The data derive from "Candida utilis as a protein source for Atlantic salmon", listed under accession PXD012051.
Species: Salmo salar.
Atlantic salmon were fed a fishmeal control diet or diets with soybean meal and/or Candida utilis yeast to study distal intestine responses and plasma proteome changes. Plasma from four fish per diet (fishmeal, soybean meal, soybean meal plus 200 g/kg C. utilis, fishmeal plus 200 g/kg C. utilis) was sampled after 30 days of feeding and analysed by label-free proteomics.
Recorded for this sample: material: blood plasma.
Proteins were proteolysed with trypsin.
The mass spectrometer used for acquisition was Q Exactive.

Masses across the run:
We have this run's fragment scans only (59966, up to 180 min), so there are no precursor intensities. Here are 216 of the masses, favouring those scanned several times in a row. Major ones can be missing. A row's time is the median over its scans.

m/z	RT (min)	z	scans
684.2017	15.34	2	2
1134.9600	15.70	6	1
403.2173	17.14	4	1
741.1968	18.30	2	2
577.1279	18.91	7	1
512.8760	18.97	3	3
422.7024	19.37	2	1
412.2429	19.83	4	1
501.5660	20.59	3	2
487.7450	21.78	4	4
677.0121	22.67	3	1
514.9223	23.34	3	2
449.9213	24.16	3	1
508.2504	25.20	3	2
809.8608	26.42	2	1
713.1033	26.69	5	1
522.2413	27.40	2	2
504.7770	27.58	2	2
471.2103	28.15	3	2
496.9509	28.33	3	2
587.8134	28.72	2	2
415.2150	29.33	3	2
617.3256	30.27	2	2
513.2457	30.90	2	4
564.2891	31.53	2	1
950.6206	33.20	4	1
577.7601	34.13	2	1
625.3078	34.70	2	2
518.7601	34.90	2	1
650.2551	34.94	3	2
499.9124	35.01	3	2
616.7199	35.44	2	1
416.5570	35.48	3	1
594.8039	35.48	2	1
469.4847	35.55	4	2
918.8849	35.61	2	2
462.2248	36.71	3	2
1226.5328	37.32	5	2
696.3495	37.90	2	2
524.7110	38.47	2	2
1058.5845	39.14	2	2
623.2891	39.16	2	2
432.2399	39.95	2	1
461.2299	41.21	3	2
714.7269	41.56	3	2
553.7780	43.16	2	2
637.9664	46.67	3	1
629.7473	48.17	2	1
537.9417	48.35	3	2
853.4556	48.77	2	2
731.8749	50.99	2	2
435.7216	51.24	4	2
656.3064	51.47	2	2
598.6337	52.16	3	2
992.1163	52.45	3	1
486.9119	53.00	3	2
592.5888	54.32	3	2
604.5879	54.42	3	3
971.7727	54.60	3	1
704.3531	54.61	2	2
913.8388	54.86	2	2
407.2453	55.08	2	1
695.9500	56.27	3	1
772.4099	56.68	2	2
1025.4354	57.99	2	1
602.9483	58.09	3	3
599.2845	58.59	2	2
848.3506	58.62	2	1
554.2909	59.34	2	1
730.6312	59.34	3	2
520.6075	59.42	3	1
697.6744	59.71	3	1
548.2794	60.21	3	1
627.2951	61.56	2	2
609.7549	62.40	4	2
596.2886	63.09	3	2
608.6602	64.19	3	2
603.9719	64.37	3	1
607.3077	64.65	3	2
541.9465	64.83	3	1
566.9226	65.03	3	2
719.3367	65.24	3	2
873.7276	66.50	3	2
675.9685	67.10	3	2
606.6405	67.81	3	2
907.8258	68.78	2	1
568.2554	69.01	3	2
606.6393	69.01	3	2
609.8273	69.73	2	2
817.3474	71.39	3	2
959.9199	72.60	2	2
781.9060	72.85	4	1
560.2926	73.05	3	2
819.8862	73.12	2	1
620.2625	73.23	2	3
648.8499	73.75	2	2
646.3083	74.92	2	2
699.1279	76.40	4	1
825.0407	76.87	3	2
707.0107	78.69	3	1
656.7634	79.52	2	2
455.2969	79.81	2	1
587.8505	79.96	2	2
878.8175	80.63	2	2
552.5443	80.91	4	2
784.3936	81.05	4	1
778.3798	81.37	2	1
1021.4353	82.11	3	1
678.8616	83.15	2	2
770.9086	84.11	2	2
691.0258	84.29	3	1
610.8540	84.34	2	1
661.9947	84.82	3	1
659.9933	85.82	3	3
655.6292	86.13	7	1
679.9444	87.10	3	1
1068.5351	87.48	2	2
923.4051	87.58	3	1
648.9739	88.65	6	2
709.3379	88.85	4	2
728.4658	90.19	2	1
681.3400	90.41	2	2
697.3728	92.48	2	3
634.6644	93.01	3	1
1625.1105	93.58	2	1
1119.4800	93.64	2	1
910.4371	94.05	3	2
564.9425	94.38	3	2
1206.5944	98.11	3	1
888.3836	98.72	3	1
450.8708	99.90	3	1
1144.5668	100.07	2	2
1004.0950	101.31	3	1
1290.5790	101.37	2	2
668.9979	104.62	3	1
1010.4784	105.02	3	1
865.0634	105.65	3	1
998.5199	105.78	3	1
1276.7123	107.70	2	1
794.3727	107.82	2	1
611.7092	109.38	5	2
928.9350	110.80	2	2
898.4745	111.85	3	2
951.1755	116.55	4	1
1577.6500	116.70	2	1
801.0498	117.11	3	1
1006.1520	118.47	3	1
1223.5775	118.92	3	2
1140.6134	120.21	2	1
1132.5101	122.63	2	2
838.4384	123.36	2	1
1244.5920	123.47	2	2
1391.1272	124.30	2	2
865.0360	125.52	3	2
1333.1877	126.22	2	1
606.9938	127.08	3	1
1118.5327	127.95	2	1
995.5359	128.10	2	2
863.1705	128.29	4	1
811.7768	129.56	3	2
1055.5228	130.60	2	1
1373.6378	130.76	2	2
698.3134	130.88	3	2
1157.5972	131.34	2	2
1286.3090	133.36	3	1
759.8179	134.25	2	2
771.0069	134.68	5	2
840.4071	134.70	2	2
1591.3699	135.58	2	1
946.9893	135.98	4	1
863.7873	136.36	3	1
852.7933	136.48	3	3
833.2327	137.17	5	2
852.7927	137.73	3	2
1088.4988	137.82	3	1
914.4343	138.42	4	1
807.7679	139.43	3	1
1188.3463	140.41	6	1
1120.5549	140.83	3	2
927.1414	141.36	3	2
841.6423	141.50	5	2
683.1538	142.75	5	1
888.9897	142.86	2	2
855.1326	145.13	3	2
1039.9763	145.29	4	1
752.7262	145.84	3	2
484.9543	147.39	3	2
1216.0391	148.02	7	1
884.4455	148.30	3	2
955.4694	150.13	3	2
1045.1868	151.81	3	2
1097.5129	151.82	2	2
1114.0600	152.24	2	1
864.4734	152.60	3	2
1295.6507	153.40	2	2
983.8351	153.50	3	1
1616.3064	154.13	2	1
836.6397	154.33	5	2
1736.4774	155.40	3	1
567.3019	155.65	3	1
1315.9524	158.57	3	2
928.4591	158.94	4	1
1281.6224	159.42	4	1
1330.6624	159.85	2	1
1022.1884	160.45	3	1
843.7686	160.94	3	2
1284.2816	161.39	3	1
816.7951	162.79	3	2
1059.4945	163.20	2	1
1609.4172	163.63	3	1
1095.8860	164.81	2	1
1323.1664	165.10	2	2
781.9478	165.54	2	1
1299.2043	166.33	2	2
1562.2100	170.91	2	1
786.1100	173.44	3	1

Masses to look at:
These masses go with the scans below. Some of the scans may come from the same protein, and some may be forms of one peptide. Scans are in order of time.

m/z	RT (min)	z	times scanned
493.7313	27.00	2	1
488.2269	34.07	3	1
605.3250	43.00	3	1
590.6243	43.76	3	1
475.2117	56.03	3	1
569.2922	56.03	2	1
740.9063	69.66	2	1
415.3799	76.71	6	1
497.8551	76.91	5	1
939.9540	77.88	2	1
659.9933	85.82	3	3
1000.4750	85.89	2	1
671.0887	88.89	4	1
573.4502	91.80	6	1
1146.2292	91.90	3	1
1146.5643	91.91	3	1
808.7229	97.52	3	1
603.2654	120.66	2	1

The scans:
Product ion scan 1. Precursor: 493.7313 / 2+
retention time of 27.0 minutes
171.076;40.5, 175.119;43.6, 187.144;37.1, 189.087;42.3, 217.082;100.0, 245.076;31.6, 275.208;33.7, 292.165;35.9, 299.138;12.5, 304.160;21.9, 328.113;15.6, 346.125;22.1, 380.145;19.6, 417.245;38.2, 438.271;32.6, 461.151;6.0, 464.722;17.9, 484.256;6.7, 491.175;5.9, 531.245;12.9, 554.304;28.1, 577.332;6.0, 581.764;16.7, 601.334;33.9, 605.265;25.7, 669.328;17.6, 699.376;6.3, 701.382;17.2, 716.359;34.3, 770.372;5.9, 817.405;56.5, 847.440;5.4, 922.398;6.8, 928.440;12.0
Ion assignments: 175.119 [y1+ +R]; 304.160 [y2+ +E]; 417.245 [y3+ +I]; 554.304 [y4+ +H]; 669.328 [y5+ +D]; 770.372 [y6+ +T]; 217.082 [b2+ +DT]; 189.087 [a2+]
First choice: DTTDHIER, probability 0.99

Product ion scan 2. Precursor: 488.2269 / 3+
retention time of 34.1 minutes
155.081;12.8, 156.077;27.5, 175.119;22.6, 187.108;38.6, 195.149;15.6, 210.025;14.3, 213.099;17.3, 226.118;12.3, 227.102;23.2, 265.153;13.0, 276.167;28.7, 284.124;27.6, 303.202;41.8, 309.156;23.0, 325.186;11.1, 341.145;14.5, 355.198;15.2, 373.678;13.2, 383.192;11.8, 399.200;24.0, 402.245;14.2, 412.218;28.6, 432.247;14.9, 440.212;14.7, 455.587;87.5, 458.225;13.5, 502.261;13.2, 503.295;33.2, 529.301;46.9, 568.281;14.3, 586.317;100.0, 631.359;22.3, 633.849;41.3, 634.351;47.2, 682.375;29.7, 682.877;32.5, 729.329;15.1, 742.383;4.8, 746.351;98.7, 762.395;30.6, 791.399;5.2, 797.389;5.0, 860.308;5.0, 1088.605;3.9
Ion assignments: 303.202 [y3+ +GVK]; 432.247 [y4+ +E]; 529.301 [y5+ +P]; 265.153 [y5++]; 586.317 [y6+ +G]; 746.351 [y7+ +C(+57.02)]; 373.678 [y7++]; 458.225 [b4+]; 729.329 [y7-NH3+]; 226.118 [b2-H2O+]; 227.102 [b2-NH3+]; 325.186 [b3-H2O+]; 440.212 [b4-H2O+]; 284.124 [internal GPE]; 341.145 [internal GPEG]; 383.192 [internal PEGV]
First choice: DKVDAGMC(+57.02)GPEGVK, probability 0.90

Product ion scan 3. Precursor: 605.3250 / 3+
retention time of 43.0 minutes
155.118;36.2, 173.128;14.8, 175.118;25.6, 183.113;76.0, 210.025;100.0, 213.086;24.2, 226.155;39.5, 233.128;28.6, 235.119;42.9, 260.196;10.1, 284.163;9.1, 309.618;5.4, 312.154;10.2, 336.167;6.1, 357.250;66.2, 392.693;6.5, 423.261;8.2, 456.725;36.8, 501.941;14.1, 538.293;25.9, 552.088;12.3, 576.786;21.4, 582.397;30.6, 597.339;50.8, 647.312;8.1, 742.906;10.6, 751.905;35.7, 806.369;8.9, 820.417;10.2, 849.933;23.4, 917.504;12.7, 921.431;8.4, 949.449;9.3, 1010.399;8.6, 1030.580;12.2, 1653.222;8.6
Ion assignments: 260.196 [y2+ +LK]; 357.250 [y3+ +P]; 582.397 [y5+ +PK]; 917.504 [y8+ +DGY]; 1030.580 [y9+ +L]; 751.905 [y13++]; 183.113 [b2+ +(+26.02)-VG]; 312.154 [b3+ +E]; 647.312 [b6+ +PHT]; 392.693 [b7++ +H]; 742.906 [y13-H2O++]; 155.118 [a2+]; 284.163 [a3+]; 336.167 [internal PHT]
First choice: (+26.02)-VGEPHTHLDGYPKPLK, probability 0.85

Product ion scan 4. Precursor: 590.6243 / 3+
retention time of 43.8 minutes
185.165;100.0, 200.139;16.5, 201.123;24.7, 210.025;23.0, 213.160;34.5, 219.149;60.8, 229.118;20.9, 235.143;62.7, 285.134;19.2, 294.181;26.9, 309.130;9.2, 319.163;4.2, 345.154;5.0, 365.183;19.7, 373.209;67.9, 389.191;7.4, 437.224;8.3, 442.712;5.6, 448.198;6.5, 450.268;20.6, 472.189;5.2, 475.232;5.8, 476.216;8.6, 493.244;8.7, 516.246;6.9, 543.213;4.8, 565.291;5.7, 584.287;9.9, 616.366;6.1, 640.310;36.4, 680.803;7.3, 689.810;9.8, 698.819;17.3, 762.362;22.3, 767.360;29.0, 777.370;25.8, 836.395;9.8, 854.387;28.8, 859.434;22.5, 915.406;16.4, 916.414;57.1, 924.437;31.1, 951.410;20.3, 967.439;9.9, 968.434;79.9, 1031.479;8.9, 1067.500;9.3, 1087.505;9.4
Ion assignments: 365.183 [y3+ +SMK]; 493.244 [y4+ +Q]; 640.310 [y5+ +F]; 777.370 [y6+ +H]; 389.191 [y6++]; 924.437 [y7+ +F]; 1087.505 [y8+ +Y]; 762.362 [y12++]; 475.232 [y4-H2O+]; 476.216 [y4-NH3+]; 219.149 [a2+]; 309.130 [internal GNH]; 437.224 [internal KGNH]; 448.198 [internal HYF]; 472.189 [internal GNHY]
First choice: VFKGNHYFHFQSMK, probability 0.99

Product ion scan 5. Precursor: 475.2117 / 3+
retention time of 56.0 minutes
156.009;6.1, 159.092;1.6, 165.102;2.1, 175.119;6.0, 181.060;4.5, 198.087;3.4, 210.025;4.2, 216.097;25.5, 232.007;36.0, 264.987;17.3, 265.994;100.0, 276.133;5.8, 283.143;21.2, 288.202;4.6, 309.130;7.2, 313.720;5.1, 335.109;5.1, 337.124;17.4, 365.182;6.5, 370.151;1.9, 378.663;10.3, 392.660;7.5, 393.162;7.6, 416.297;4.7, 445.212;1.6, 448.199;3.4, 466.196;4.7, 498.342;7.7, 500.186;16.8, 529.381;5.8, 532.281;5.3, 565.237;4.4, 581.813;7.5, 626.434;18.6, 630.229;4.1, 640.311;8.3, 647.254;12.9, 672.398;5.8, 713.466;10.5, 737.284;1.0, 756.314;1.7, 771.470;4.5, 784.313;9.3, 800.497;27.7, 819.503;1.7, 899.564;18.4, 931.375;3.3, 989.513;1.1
Ion assignments: 365.182 [y3+ +SMK]; 640.311 [y5+ +FQ]; 337.124 [b3+ +(+27.99)-GNH]; 500.186 [b4+ +Y]; 647.254 [b5+ +F]; 784.313 [b6+ +H]; 392.660 [b6++]; 931.375 [b7+ +F]; 466.196 [b7++]; 630.229 [b5-NH3+]; 309.130 [a3+]; 756.314 [a6+]; 448.199 [internal HYF]; 393.162 [b6++ isotope]
First choice: (+27.99)-GNHYFHFQSMK, probability 0.85

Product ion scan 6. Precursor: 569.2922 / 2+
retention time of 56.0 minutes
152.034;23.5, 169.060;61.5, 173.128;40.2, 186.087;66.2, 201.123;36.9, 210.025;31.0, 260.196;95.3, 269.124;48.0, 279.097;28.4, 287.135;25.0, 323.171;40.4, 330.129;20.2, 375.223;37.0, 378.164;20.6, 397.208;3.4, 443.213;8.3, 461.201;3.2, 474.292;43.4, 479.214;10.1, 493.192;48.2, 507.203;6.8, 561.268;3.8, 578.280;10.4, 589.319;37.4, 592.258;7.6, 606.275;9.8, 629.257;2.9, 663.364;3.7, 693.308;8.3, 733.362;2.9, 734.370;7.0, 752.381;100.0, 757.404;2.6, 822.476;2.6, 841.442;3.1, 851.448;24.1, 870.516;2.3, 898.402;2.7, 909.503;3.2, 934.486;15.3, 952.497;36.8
Ion assignments: 260.196 [y2+ +LK]; 375.223 [y3+ +D]; 474.292 [y4+ +V]; 589.319 [y5+ +D]; 752.381 [y6+ +Y]; 851.448 [y7+ +V]; 952.497 [y8+ +T]; 186.087 [b2+ +GQ]; 287.135 [b3+ +T]; 734.370 [y6-H2O+]; 934.486 [y8-H2O+]; 169.060 [b2-NH3+]; 269.124 [b3-H2O+]; 173.128 [internal TV-CO]; 201.123 [internal TV]; 279.097 [internal YD]; 330.129 [internal DVD]; 378.164 [internal VYD]; 443.213 [internal DVDL]; 479.214 [internal TVYD]; 493.192 [internal YDVD]
First choice: GQTVYDVDLK, probability 0.99

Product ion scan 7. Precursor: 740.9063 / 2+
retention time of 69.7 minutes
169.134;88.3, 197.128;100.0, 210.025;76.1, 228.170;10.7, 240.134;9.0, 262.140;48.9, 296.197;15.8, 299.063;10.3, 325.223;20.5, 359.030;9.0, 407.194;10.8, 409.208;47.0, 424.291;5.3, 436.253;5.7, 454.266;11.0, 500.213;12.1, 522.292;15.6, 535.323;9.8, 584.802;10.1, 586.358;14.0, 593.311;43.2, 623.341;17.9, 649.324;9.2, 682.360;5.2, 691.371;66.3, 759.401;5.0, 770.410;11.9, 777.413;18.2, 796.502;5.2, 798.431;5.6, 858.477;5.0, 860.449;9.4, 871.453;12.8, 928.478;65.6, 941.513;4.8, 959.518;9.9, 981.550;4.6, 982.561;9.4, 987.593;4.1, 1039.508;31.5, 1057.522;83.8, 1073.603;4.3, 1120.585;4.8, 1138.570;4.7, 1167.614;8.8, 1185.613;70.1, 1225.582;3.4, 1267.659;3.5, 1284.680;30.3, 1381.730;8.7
Ion assignments: 262.140 [y2+ +DK]; 409.208 [y3+ +F]; 522.292 [y4+ +L]; 623.341 [y5+ +T]; 770.410 [y6+ +F]; 871.453 [y7+ +T]; 928.478 [y8+ +G]; 1057.522 [y9+ +E]; 1185.613 [y10+ +K]; 593.311 [y10++]; 1284.680 [y11+ +V]; 1381.730 [y12+ +P]; 691.371 [y12++]; 197.128 [b2+ +VP]; 296.197 [b3+ +V]; 424.291 [b4+ +K]; 858.477 [b8+]; 959.518 [b9+ +T]; 1039.508 [y9-H2O+]; 1167.614 [y10-H2O+]; 584.802 [y10-NH3++]; 1267.659 [y11-NH3+]; 682.360 [y12-H2O++]; 535.323 [b5-H2O+]; 941.513 [b9-H2O+]; 169.134 [a2+]; 228.170 [internal VK]; 325.223 [internal PVK]; 407.194 [internal GTFT]; 454.266 [internal PVKE]
First choice: VPVKEGTFTLFDK, probability 0.99

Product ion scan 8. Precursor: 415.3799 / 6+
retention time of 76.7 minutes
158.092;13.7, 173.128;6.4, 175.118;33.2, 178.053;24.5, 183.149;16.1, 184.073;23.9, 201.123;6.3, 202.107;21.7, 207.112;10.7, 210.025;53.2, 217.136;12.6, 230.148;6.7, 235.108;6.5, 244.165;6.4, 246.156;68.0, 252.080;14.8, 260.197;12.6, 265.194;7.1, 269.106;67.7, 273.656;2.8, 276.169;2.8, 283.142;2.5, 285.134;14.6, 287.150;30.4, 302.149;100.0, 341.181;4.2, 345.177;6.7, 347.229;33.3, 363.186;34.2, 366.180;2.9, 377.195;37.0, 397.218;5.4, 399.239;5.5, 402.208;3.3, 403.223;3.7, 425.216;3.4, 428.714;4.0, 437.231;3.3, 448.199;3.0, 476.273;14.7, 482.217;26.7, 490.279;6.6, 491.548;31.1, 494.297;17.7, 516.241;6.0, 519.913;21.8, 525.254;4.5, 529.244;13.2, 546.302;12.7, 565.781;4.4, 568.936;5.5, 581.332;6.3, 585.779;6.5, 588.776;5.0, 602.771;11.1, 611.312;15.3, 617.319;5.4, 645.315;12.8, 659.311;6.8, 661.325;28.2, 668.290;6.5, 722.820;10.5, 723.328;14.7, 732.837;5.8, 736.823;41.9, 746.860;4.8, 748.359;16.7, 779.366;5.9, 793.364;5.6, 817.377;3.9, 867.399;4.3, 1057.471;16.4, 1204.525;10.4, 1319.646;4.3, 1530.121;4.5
Ion assignments: 175.118 [y1+ +R]; 246.156 [y2+ +A]; 377.195 [y3+ +M]; 490.279 [y4+ +L]; 546.302 [b5+]; 273.656 [b5++]; 565.781 [b9++]; 746.860 [b12++ +FQS]; 158.092 [y1-NH3+]
First choice: VFKGNHYFHFQSMKIMLMAR at M+2, probability 0.90

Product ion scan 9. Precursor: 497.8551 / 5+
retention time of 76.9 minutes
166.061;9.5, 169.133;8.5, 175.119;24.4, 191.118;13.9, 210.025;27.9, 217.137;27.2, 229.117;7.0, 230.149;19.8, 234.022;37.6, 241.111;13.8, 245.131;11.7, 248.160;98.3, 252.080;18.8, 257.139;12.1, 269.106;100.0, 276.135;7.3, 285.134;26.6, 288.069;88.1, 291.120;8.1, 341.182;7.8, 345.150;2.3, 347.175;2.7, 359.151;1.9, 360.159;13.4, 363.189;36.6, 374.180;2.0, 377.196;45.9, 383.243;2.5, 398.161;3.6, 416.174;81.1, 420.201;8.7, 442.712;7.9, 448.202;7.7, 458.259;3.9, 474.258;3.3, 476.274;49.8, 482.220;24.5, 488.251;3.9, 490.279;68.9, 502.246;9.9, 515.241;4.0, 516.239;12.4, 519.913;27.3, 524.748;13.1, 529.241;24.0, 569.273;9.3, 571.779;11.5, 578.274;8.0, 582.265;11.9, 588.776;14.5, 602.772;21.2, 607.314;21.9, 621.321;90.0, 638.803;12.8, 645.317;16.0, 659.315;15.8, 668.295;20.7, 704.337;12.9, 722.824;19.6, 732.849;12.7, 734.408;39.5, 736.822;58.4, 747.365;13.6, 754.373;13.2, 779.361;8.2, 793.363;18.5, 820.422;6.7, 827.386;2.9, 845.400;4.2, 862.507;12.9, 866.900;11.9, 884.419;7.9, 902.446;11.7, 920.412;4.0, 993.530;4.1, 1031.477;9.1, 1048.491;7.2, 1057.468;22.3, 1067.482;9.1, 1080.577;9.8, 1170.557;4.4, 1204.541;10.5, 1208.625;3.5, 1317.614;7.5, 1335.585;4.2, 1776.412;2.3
Ion assignments: 175.119 [y1+ +R]; 377.196 [y3+ +MA]; 490.279 [y4+ +L]; 621.321 [y5+ +M]; 734.408 [y6+ +I]; 862.507 [y7+ +K]; 993.530 [y8+ +M]; 1080.577 [y9+ +S]; 1208.625 [y10+ +Q]; 820.422 [y13++ +FHF]; 704.337 [y17+++]; 747.365 [b18+++]; 488.251 [b8-H2O++]; 347.175 [internal SMK]
First choice: VFKGNHYFHFQSMKIMLMAR, probability 0.99

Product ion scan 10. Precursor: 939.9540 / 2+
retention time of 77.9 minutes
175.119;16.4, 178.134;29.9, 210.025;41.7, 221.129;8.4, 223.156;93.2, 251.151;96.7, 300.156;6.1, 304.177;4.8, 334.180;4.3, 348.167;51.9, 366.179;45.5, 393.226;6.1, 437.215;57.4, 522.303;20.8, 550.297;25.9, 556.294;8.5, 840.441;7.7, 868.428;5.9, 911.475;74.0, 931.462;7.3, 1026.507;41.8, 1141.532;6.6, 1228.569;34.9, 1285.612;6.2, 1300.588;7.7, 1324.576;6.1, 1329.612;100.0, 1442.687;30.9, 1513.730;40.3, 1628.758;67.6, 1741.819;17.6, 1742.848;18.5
Ion assignments: 175.119 [y1+ +R]; 393.226 [y3+ +AF]; 556.294 [y4+ +Y]; 840.441 [y7+ +GNI]; 911.475 [y8+ +A]; 1026.507 [y9+ +D]; 1141.532 [y10+ +D]; 1228.569 [y11+ +S]; 1329.612 [y12+ +T]; 1442.687 [y13+ +I]; 1513.730 [y14+ +A]; 1628.758 [y15+ +D]; 1741.819 [y16+ +L]; 251.151 [b2+ +HL]; 366.179 [b3+ +D]; 437.215 [b4+ +A]; 550.297 [b5+ +I]; 304.177 [y2-H2O+]; 348.167 [b3-H2O+]; 223.156 [a2+]; 522.303 [a5+]; 300.156 [internal LDA]
First choice: HLDAITSDDAGNIYAFR, probability 0.99

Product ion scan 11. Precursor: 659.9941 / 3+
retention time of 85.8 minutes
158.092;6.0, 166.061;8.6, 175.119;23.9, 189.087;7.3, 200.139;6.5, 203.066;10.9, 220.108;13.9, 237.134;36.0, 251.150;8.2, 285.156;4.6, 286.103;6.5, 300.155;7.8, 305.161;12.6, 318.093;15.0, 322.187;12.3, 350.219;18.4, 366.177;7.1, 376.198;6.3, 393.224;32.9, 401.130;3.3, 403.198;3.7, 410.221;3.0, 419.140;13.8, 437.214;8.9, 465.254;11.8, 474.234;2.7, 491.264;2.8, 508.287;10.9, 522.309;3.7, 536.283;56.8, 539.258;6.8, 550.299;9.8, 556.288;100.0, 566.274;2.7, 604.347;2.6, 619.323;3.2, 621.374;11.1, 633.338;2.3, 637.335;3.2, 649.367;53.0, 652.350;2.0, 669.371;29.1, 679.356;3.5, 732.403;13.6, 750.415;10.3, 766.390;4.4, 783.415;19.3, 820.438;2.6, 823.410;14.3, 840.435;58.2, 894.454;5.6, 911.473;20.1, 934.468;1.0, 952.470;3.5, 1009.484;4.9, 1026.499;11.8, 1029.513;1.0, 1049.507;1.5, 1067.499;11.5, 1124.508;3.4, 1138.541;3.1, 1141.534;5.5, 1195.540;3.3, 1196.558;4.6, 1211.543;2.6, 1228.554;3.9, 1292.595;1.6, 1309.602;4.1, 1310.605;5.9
Against scan 10, this peptide measures about 99.07 Da heavier. The peaks in common include that scan's y1+, y3+, y4+, y7+, y8+, y9+, y10+ and y11+. Shifted by that mass: scan 10's b2+ to 350.219 (b3+ here), b4+ to 536.283 (b5+ here), b5+ to 649.367 (b6+ here).
Ion assignments: 175.119 [y1+ +R]; 322.187 [y2+ +F]; 393.224 [y3+ +A]; 556.288 [y4+ +Y]; 669.371 [y5+ +I]; 783.415 [y6+ +N]; 840.435 [y7+ +G]; 911.473 [y8+ +A]; 1026.499 [y9+ +D]; 1141.534 [y10+ +D]; 1228.554 [y11+ +S]; 237.134 [b2+ +VH]; 350.219 [b3+ +L]; 536.283 [b5+ +DA]; 649.367 [b6+ +I]; 750.415 [b7+ +T]; 952.470 [b9+ +SD]; 1067.499 [b10+ +D]; 1138.541 [b11+ +A]; 1309.602 [b13+ +GN]; 158.092 [y1-NH3+]; 305.161 [y2-NH3+]; 376.198 [y3-NH3+]; 539.258 [y4-NH3+]; 652.350 [y5-NH3+]; 766.390 [y6-NH3+]; 823.410 [y7-NH3+]; 894.454 [y8-NH3+]; 1124.508 [y10-NH3+]; 1211.543 [y11-NH3+]; 732.403 [b7-H2O+]; 410.221 [b8-H2O++]; 934.468 [b9-H2O+]; 508.287 [a5+]; 621.374 [a6+]; 189.087 [internal TS]; 203.066 [internal SD]; 251.150 [internal HL]; 285.156 [internal GNI]; 300.155 [internal LDA]; 318.093 [internal SDD]; 366.177 [internal HLD]; 419.140 [internal TSDD]; 437.214 [internal HLDA]; 1310.605 [b13+ isotope]
First choice: VHLDAITSDDAGNIYAFR, probability 0.99

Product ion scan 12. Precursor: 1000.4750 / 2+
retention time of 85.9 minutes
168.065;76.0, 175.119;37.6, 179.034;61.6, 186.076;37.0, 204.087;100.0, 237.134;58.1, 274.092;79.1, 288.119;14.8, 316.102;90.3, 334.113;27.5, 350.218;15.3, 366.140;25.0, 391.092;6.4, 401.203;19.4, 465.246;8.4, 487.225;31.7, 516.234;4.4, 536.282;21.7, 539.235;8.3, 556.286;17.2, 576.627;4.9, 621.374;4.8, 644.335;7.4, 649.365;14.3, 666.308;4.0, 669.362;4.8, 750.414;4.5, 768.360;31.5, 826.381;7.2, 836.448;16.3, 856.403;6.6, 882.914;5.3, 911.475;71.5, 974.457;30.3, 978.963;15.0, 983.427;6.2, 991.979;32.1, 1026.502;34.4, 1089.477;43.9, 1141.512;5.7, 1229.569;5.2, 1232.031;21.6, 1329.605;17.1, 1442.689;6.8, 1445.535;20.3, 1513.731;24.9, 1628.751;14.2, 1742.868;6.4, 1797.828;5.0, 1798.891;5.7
Compared with scan 11, this peptide measures about 21.97 Da heavier. Shared peaks include that scan's b2+, b3+, y1+, y4+, y5+, y8+, y9+ and y10+. Moved by the same mass: that scan's b9+ to 974.457, b10+ to 1089.477.
Ion assignments: 175.119 [y1+ +R]; 556.286 [y4+ +YAF]; 669.362 [y5+ +I]; 911.475 [y8+ +AGN]; 1026.502 [y9+ +D]; 1141.512 [y10+ +D]; 1329.605 [y12+ +TS]; 1442.689 [y13+ +I]; 1513.731 [y14+ +A]; 237.134 [b2+ +VH]; 350.218 [b3+ +L]; 487.225 [b4+ +D(+21.98)]; 974.457 [b9+]; 1089.477 [b10+ +D]; 666.308 [b13++ +AGN]; 991.979 [parent-NH3++]
First choice: VHLDAITSDDAGNIYAFR with a sodium ion in place of a proton (+21.982 Da); the site is not settled, probability 0.90

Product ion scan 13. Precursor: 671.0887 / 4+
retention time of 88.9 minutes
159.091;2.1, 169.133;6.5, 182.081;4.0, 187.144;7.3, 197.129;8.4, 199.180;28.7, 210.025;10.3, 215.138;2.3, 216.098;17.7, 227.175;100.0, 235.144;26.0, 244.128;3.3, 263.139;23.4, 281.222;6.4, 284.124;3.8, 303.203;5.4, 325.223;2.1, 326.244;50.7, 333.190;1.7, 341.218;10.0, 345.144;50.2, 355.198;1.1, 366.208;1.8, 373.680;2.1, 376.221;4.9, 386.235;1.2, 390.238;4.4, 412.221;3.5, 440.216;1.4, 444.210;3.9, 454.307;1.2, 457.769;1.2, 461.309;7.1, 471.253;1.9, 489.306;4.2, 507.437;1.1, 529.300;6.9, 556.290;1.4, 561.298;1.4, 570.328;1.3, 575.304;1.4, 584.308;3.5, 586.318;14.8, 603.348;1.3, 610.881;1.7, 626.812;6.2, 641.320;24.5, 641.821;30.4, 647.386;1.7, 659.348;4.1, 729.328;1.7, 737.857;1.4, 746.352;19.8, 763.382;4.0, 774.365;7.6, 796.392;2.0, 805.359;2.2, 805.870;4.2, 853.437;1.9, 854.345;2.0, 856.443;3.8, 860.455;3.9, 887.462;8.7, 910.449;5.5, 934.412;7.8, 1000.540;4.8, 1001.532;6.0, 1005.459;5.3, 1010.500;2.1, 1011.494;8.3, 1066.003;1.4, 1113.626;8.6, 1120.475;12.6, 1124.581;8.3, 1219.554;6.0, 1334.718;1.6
Against scan 2, the neutral mass is about 1218.67 Da heavier. Recurring here: that scan's y3+, y5+, y6+, y7+ and y7++.
Ion assignments: 303.203 [y3+ +GVK]; 529.300 [y5+ +PE]; 586.318 [y6+ +G]; 746.352 [y7+ +C(+57.02)]; 373.680 [y7++]; 934.412 [y9+ +GM]; 1005.459 [y10+ +A]; 1120.475 [y11+ +D]; 1219.554 [y12+ +V]; 805.359 [y15++ +FDK]; 197.129 [b2+ +VP]; 1334.718 [b12+]; 729.328 [y7-NH3+]; 471.253 [b9-H2O++]; 659.348 [b12-NH3++]; 169.133 [a2+]
First choice: VPVKEGTFTLFDKVDAGMC(+57.02)GPEGVK, probability 0.90

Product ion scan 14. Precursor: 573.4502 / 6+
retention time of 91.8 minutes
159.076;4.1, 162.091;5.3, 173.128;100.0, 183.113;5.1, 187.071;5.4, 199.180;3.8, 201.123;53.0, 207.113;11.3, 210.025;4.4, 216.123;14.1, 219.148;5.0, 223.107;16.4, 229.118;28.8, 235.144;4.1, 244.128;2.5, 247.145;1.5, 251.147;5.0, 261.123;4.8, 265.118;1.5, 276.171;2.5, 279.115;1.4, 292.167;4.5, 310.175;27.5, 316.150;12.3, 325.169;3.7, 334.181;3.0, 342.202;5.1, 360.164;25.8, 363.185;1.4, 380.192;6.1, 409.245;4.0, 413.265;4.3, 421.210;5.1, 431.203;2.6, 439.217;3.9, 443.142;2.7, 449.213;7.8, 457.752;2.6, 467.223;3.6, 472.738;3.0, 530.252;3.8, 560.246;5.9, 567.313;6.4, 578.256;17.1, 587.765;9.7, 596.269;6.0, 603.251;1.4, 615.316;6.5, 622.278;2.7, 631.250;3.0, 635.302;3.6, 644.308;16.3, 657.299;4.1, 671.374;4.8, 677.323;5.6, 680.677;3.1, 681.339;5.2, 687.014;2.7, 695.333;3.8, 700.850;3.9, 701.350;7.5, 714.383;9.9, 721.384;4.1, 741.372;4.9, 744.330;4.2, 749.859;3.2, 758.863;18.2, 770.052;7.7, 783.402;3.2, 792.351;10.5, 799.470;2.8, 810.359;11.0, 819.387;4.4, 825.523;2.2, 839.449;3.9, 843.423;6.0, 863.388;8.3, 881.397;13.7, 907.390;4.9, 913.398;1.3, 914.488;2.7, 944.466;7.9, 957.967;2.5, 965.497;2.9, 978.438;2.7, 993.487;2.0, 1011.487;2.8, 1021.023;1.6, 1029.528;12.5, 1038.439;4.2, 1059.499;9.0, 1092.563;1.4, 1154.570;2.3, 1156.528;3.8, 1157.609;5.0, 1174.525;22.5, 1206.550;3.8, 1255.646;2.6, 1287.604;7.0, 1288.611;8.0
Ion assignments: 310.175 [y2+ +YK]; 409.245 [y3+ +V]; 671.374 [y5+ +VY]; 799.470 [y6+ +K]; 914.488 [y7+ +D]; 457.752 [y7++]; 1029.528 [y8+ +D]; 1157.609 [y9+ +K]; 839.449 [y13++]; 1154.570 [y18++]; 770.052 [y18+++]; 380.192 [b3+ +ELH]; 467.223 [b4+ +S]; 596.269 [b5+ +E]; 695.333 [b6+ +V]; 810.359 [b7+ +D]; 881.397 [b8+ +A]; 292.167 [y2-H2O+]; 449.213 [b4-H2O+]; 578.256 [b5-H2O+]; 677.323 [b6-H2O+]; 792.351 [b7-H2O+]; 863.388 [b8-H2O+]; 316.150 [internal SEV]
First choice: ELHSEVDAVFSYENHLYMIKDDKVYVYK at M+1, probability 0.95

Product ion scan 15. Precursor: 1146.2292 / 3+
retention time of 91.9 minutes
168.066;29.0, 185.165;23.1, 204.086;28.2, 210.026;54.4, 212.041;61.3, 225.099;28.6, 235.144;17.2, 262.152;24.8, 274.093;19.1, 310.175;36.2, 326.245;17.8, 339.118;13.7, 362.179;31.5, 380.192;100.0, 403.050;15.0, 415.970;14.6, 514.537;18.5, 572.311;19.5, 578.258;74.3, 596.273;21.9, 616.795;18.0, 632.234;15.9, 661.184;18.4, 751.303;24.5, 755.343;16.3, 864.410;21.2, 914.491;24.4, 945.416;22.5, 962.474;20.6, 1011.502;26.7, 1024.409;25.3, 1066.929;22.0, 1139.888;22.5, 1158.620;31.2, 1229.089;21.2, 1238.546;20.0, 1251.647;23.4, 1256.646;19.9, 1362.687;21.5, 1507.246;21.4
Ion assignments: 310.175 [y2+ +YK]; 572.311 [y4+ +YV]; 914.491 [y7+ +DKV]; 380.192 [b3+ +ELH]; 596.273 [b5+ +SE]; 1011.502 [y8-H2O+]; 362.179 [b3-H2O+]; 578.258 [b5-H2O+]; 962.474 [b9-H2O+]; 1139.888 [parent-NH3+++]
First choice: ELHSEVDAVFSYENHLYMIKDDKVYVYK at M+2, probability 0.60

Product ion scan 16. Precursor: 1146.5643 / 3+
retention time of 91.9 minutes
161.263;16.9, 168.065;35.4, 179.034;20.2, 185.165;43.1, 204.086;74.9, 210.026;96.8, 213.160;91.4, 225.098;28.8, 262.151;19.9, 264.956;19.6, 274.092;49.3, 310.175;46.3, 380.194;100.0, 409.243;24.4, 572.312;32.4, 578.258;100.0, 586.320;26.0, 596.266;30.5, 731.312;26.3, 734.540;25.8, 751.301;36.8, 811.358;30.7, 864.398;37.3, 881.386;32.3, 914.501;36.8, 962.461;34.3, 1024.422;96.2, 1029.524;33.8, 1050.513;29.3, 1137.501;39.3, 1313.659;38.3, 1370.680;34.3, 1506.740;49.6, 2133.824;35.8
Ion assignments: 310.175 [y2+ +YK]; 409.243 [y3+ +V]; 572.312 [y4+ +Y]; 914.501 [y7+ +DKV]; 1029.524 [y8+ +D]; 1370.680 [y22++]; 380.194 [b3+ +ELH]; 596.266 [b5+ +SE]; 881.386 [b8+ +VDA]; 578.258 [b5-H2O+]; 962.461 [b9-H2O+]
First choice: ELHSEVDAVFSYENHLYMIKDDKVYVYK at M+3, probability 0.85

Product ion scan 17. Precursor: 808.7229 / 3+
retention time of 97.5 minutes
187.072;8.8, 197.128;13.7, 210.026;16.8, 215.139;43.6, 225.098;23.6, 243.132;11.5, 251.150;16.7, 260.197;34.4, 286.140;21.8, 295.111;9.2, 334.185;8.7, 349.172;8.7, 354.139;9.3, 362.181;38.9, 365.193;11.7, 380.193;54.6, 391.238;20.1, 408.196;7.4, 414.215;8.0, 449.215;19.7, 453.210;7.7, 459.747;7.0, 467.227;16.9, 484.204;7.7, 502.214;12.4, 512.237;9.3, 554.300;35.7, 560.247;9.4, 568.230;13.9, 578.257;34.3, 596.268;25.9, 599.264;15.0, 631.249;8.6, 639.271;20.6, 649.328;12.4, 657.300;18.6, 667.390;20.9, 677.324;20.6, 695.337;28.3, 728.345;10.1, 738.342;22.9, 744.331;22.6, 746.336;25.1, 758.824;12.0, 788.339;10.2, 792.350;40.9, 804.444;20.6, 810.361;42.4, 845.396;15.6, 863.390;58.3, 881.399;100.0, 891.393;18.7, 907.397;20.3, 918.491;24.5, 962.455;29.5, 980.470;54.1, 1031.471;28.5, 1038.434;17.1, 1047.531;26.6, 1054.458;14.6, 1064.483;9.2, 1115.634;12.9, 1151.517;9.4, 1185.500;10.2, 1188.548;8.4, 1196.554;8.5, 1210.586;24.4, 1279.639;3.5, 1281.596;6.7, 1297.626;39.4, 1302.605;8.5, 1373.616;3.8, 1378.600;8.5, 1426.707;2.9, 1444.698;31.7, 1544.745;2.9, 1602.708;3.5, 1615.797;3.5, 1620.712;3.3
Ion assignments: 260.197 [y2+ +IK]; 391.238 [y3+ +M]; 554.300 [y4+ +Y]; 667.390 [y5+ +L]; 804.444 [y6+ +H]; 918.491 [y7+ +N]; 459.747 [y7++]; 1047.531 [y8+ +E]; 1210.586 [y9+ +Y]; 1297.626 [y10+ +S]; 1444.698 [y11+ +F]; 243.132 [b2+ +EL]; 380.193 [b3+ +H]; 467.227 [b4+ +S]; 596.268 [b5+ +E]; 695.337 [b6+ +V]; 810.361 [b7+ +D]; 881.399 [b8+ +A]; 980.470 [b9+ +V]; 1620.712 [b14+]; 362.181 [b3-H2O+]; 449.215 [b4-H2O+]; 578.257 [b5-H2O+]; 677.324 [b6-H2O+]; 792.350 [b7-H2O+]; 863.390 [b8-H2O+]; 962.455 [b9-H2O+]; 1196.554 [b11-H2O+]; 1602.708 [b14-H2O+]; 215.139 [a2+]; 187.072 [internal DA]; 225.098 [internal HS]; 251.150 [internal LH]; 286.140 [internal VDA]; 295.111 [internal YM]; 354.139 [internal HSE]; 365.193 [internal NHL]; 408.196 [internal LYM]; 414.215 [internal HLY]; 453.210 [internal HSEV]
First choice: ELHSEVDAVFSYENHLYMIK, probability 0.99

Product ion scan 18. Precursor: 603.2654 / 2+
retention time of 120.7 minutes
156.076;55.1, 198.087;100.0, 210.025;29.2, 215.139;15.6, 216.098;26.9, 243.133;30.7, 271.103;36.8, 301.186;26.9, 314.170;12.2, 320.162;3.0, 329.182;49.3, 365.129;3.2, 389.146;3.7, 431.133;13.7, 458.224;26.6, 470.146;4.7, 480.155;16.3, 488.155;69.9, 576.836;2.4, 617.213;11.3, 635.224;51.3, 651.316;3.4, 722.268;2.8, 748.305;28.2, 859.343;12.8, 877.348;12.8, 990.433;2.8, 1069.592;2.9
Ion assignments: 156.076 [y1+ +H]; 271.103 [y2+ +D]; 431.133 [y3+ +C(+57.02)]; 488.155 [y4+ +G]; 635.224 [y5+ +F]; 748.305 [y6+ +L]; 877.348 [y7+ +E]; 990.433 [y8+ +L]; 216.098 [b2+ +(+43.01)-TA]; 329.182 [b3+ +L]; 458.224 [b4+ +E]; 470.146 [y4-H2O+]; 617.213 [y5-H2O+]; 859.343 [y7-H2O+]; 198.087 [b2-H2O+]; 301.186 [a3+]; 215.139 [internal LE-CO]; 243.133 [internal LE]; 314.170 [internal ALE]; 365.129 [internal FGC(+57.02)]; 480.155 [internal FGC(+57.02)D]
First choice: (+43.01)-TALELFGC(+57.02)DH, probability 0.90

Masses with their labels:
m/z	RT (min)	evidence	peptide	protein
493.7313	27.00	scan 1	DTTDHIER	hpxa
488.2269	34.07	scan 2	DKVDAGMC(+57.02)GPEGVK	hpxa
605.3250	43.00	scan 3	(+26.02)-VGEPHTHLDGYPKPLK	hpxa
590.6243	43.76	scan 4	VFKGNHYFHFQSMK	hpxa
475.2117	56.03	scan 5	(+27.99)-GNHYFHFQSMK	hpxa
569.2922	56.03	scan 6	GQTVYDVDLK	hpxa
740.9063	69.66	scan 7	VPVKEGTFTLFDK	hpxa
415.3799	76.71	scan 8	VFKGNHYFHFQSMKIMLMAR at M+2	hpxa
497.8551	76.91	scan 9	VFKGNHYFHFQSMKIMLMAR	hpxa
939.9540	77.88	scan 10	HLDAITSDDAGNIYAFR	hpxa
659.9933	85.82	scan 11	VHLDAITSDDAGNIYAFR	hpxa
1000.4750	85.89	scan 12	VHLDAITSDDAGNIYAFR and a sodium ion in place of a proton (+21.982 Da), position not fixed by the fragments	hpxa
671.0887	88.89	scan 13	VPVKEGTFTLFDKVDAGMC(+57.02)GPEGVK	hpxa
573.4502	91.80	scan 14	ELHSEVDAVFSYENHLYMIKDDKVYVYK at M+1	hpxa
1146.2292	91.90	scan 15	ELHSEVDAVFSYENHLYMIKDDKVYVYK at M+2 (uncertain)	hpxa, if the peptide is right
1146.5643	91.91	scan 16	ELHSEVDAVFSYENHLYMIKDDKVYVYK at M+3	hpxa
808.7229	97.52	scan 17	ELHSEVDAVFSYENHLYMIK	hpxa
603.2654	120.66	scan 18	(+43.01)-TALELFGC(+57.02)DH	hpxa

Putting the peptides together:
- Scans 1, 2, 3, 4, 5, 6, 7, 8, 9, 10, 11, 12, 13, 14, 16, 17 and 18: 14 peptides of Hemopexin (hpxa, A0A1S3PQV6). These scans cover residues 249-256, 262-279, 304-347, 373-382, 387-431 and 439-448 of its 448 residues. Scan 15 may belong here too.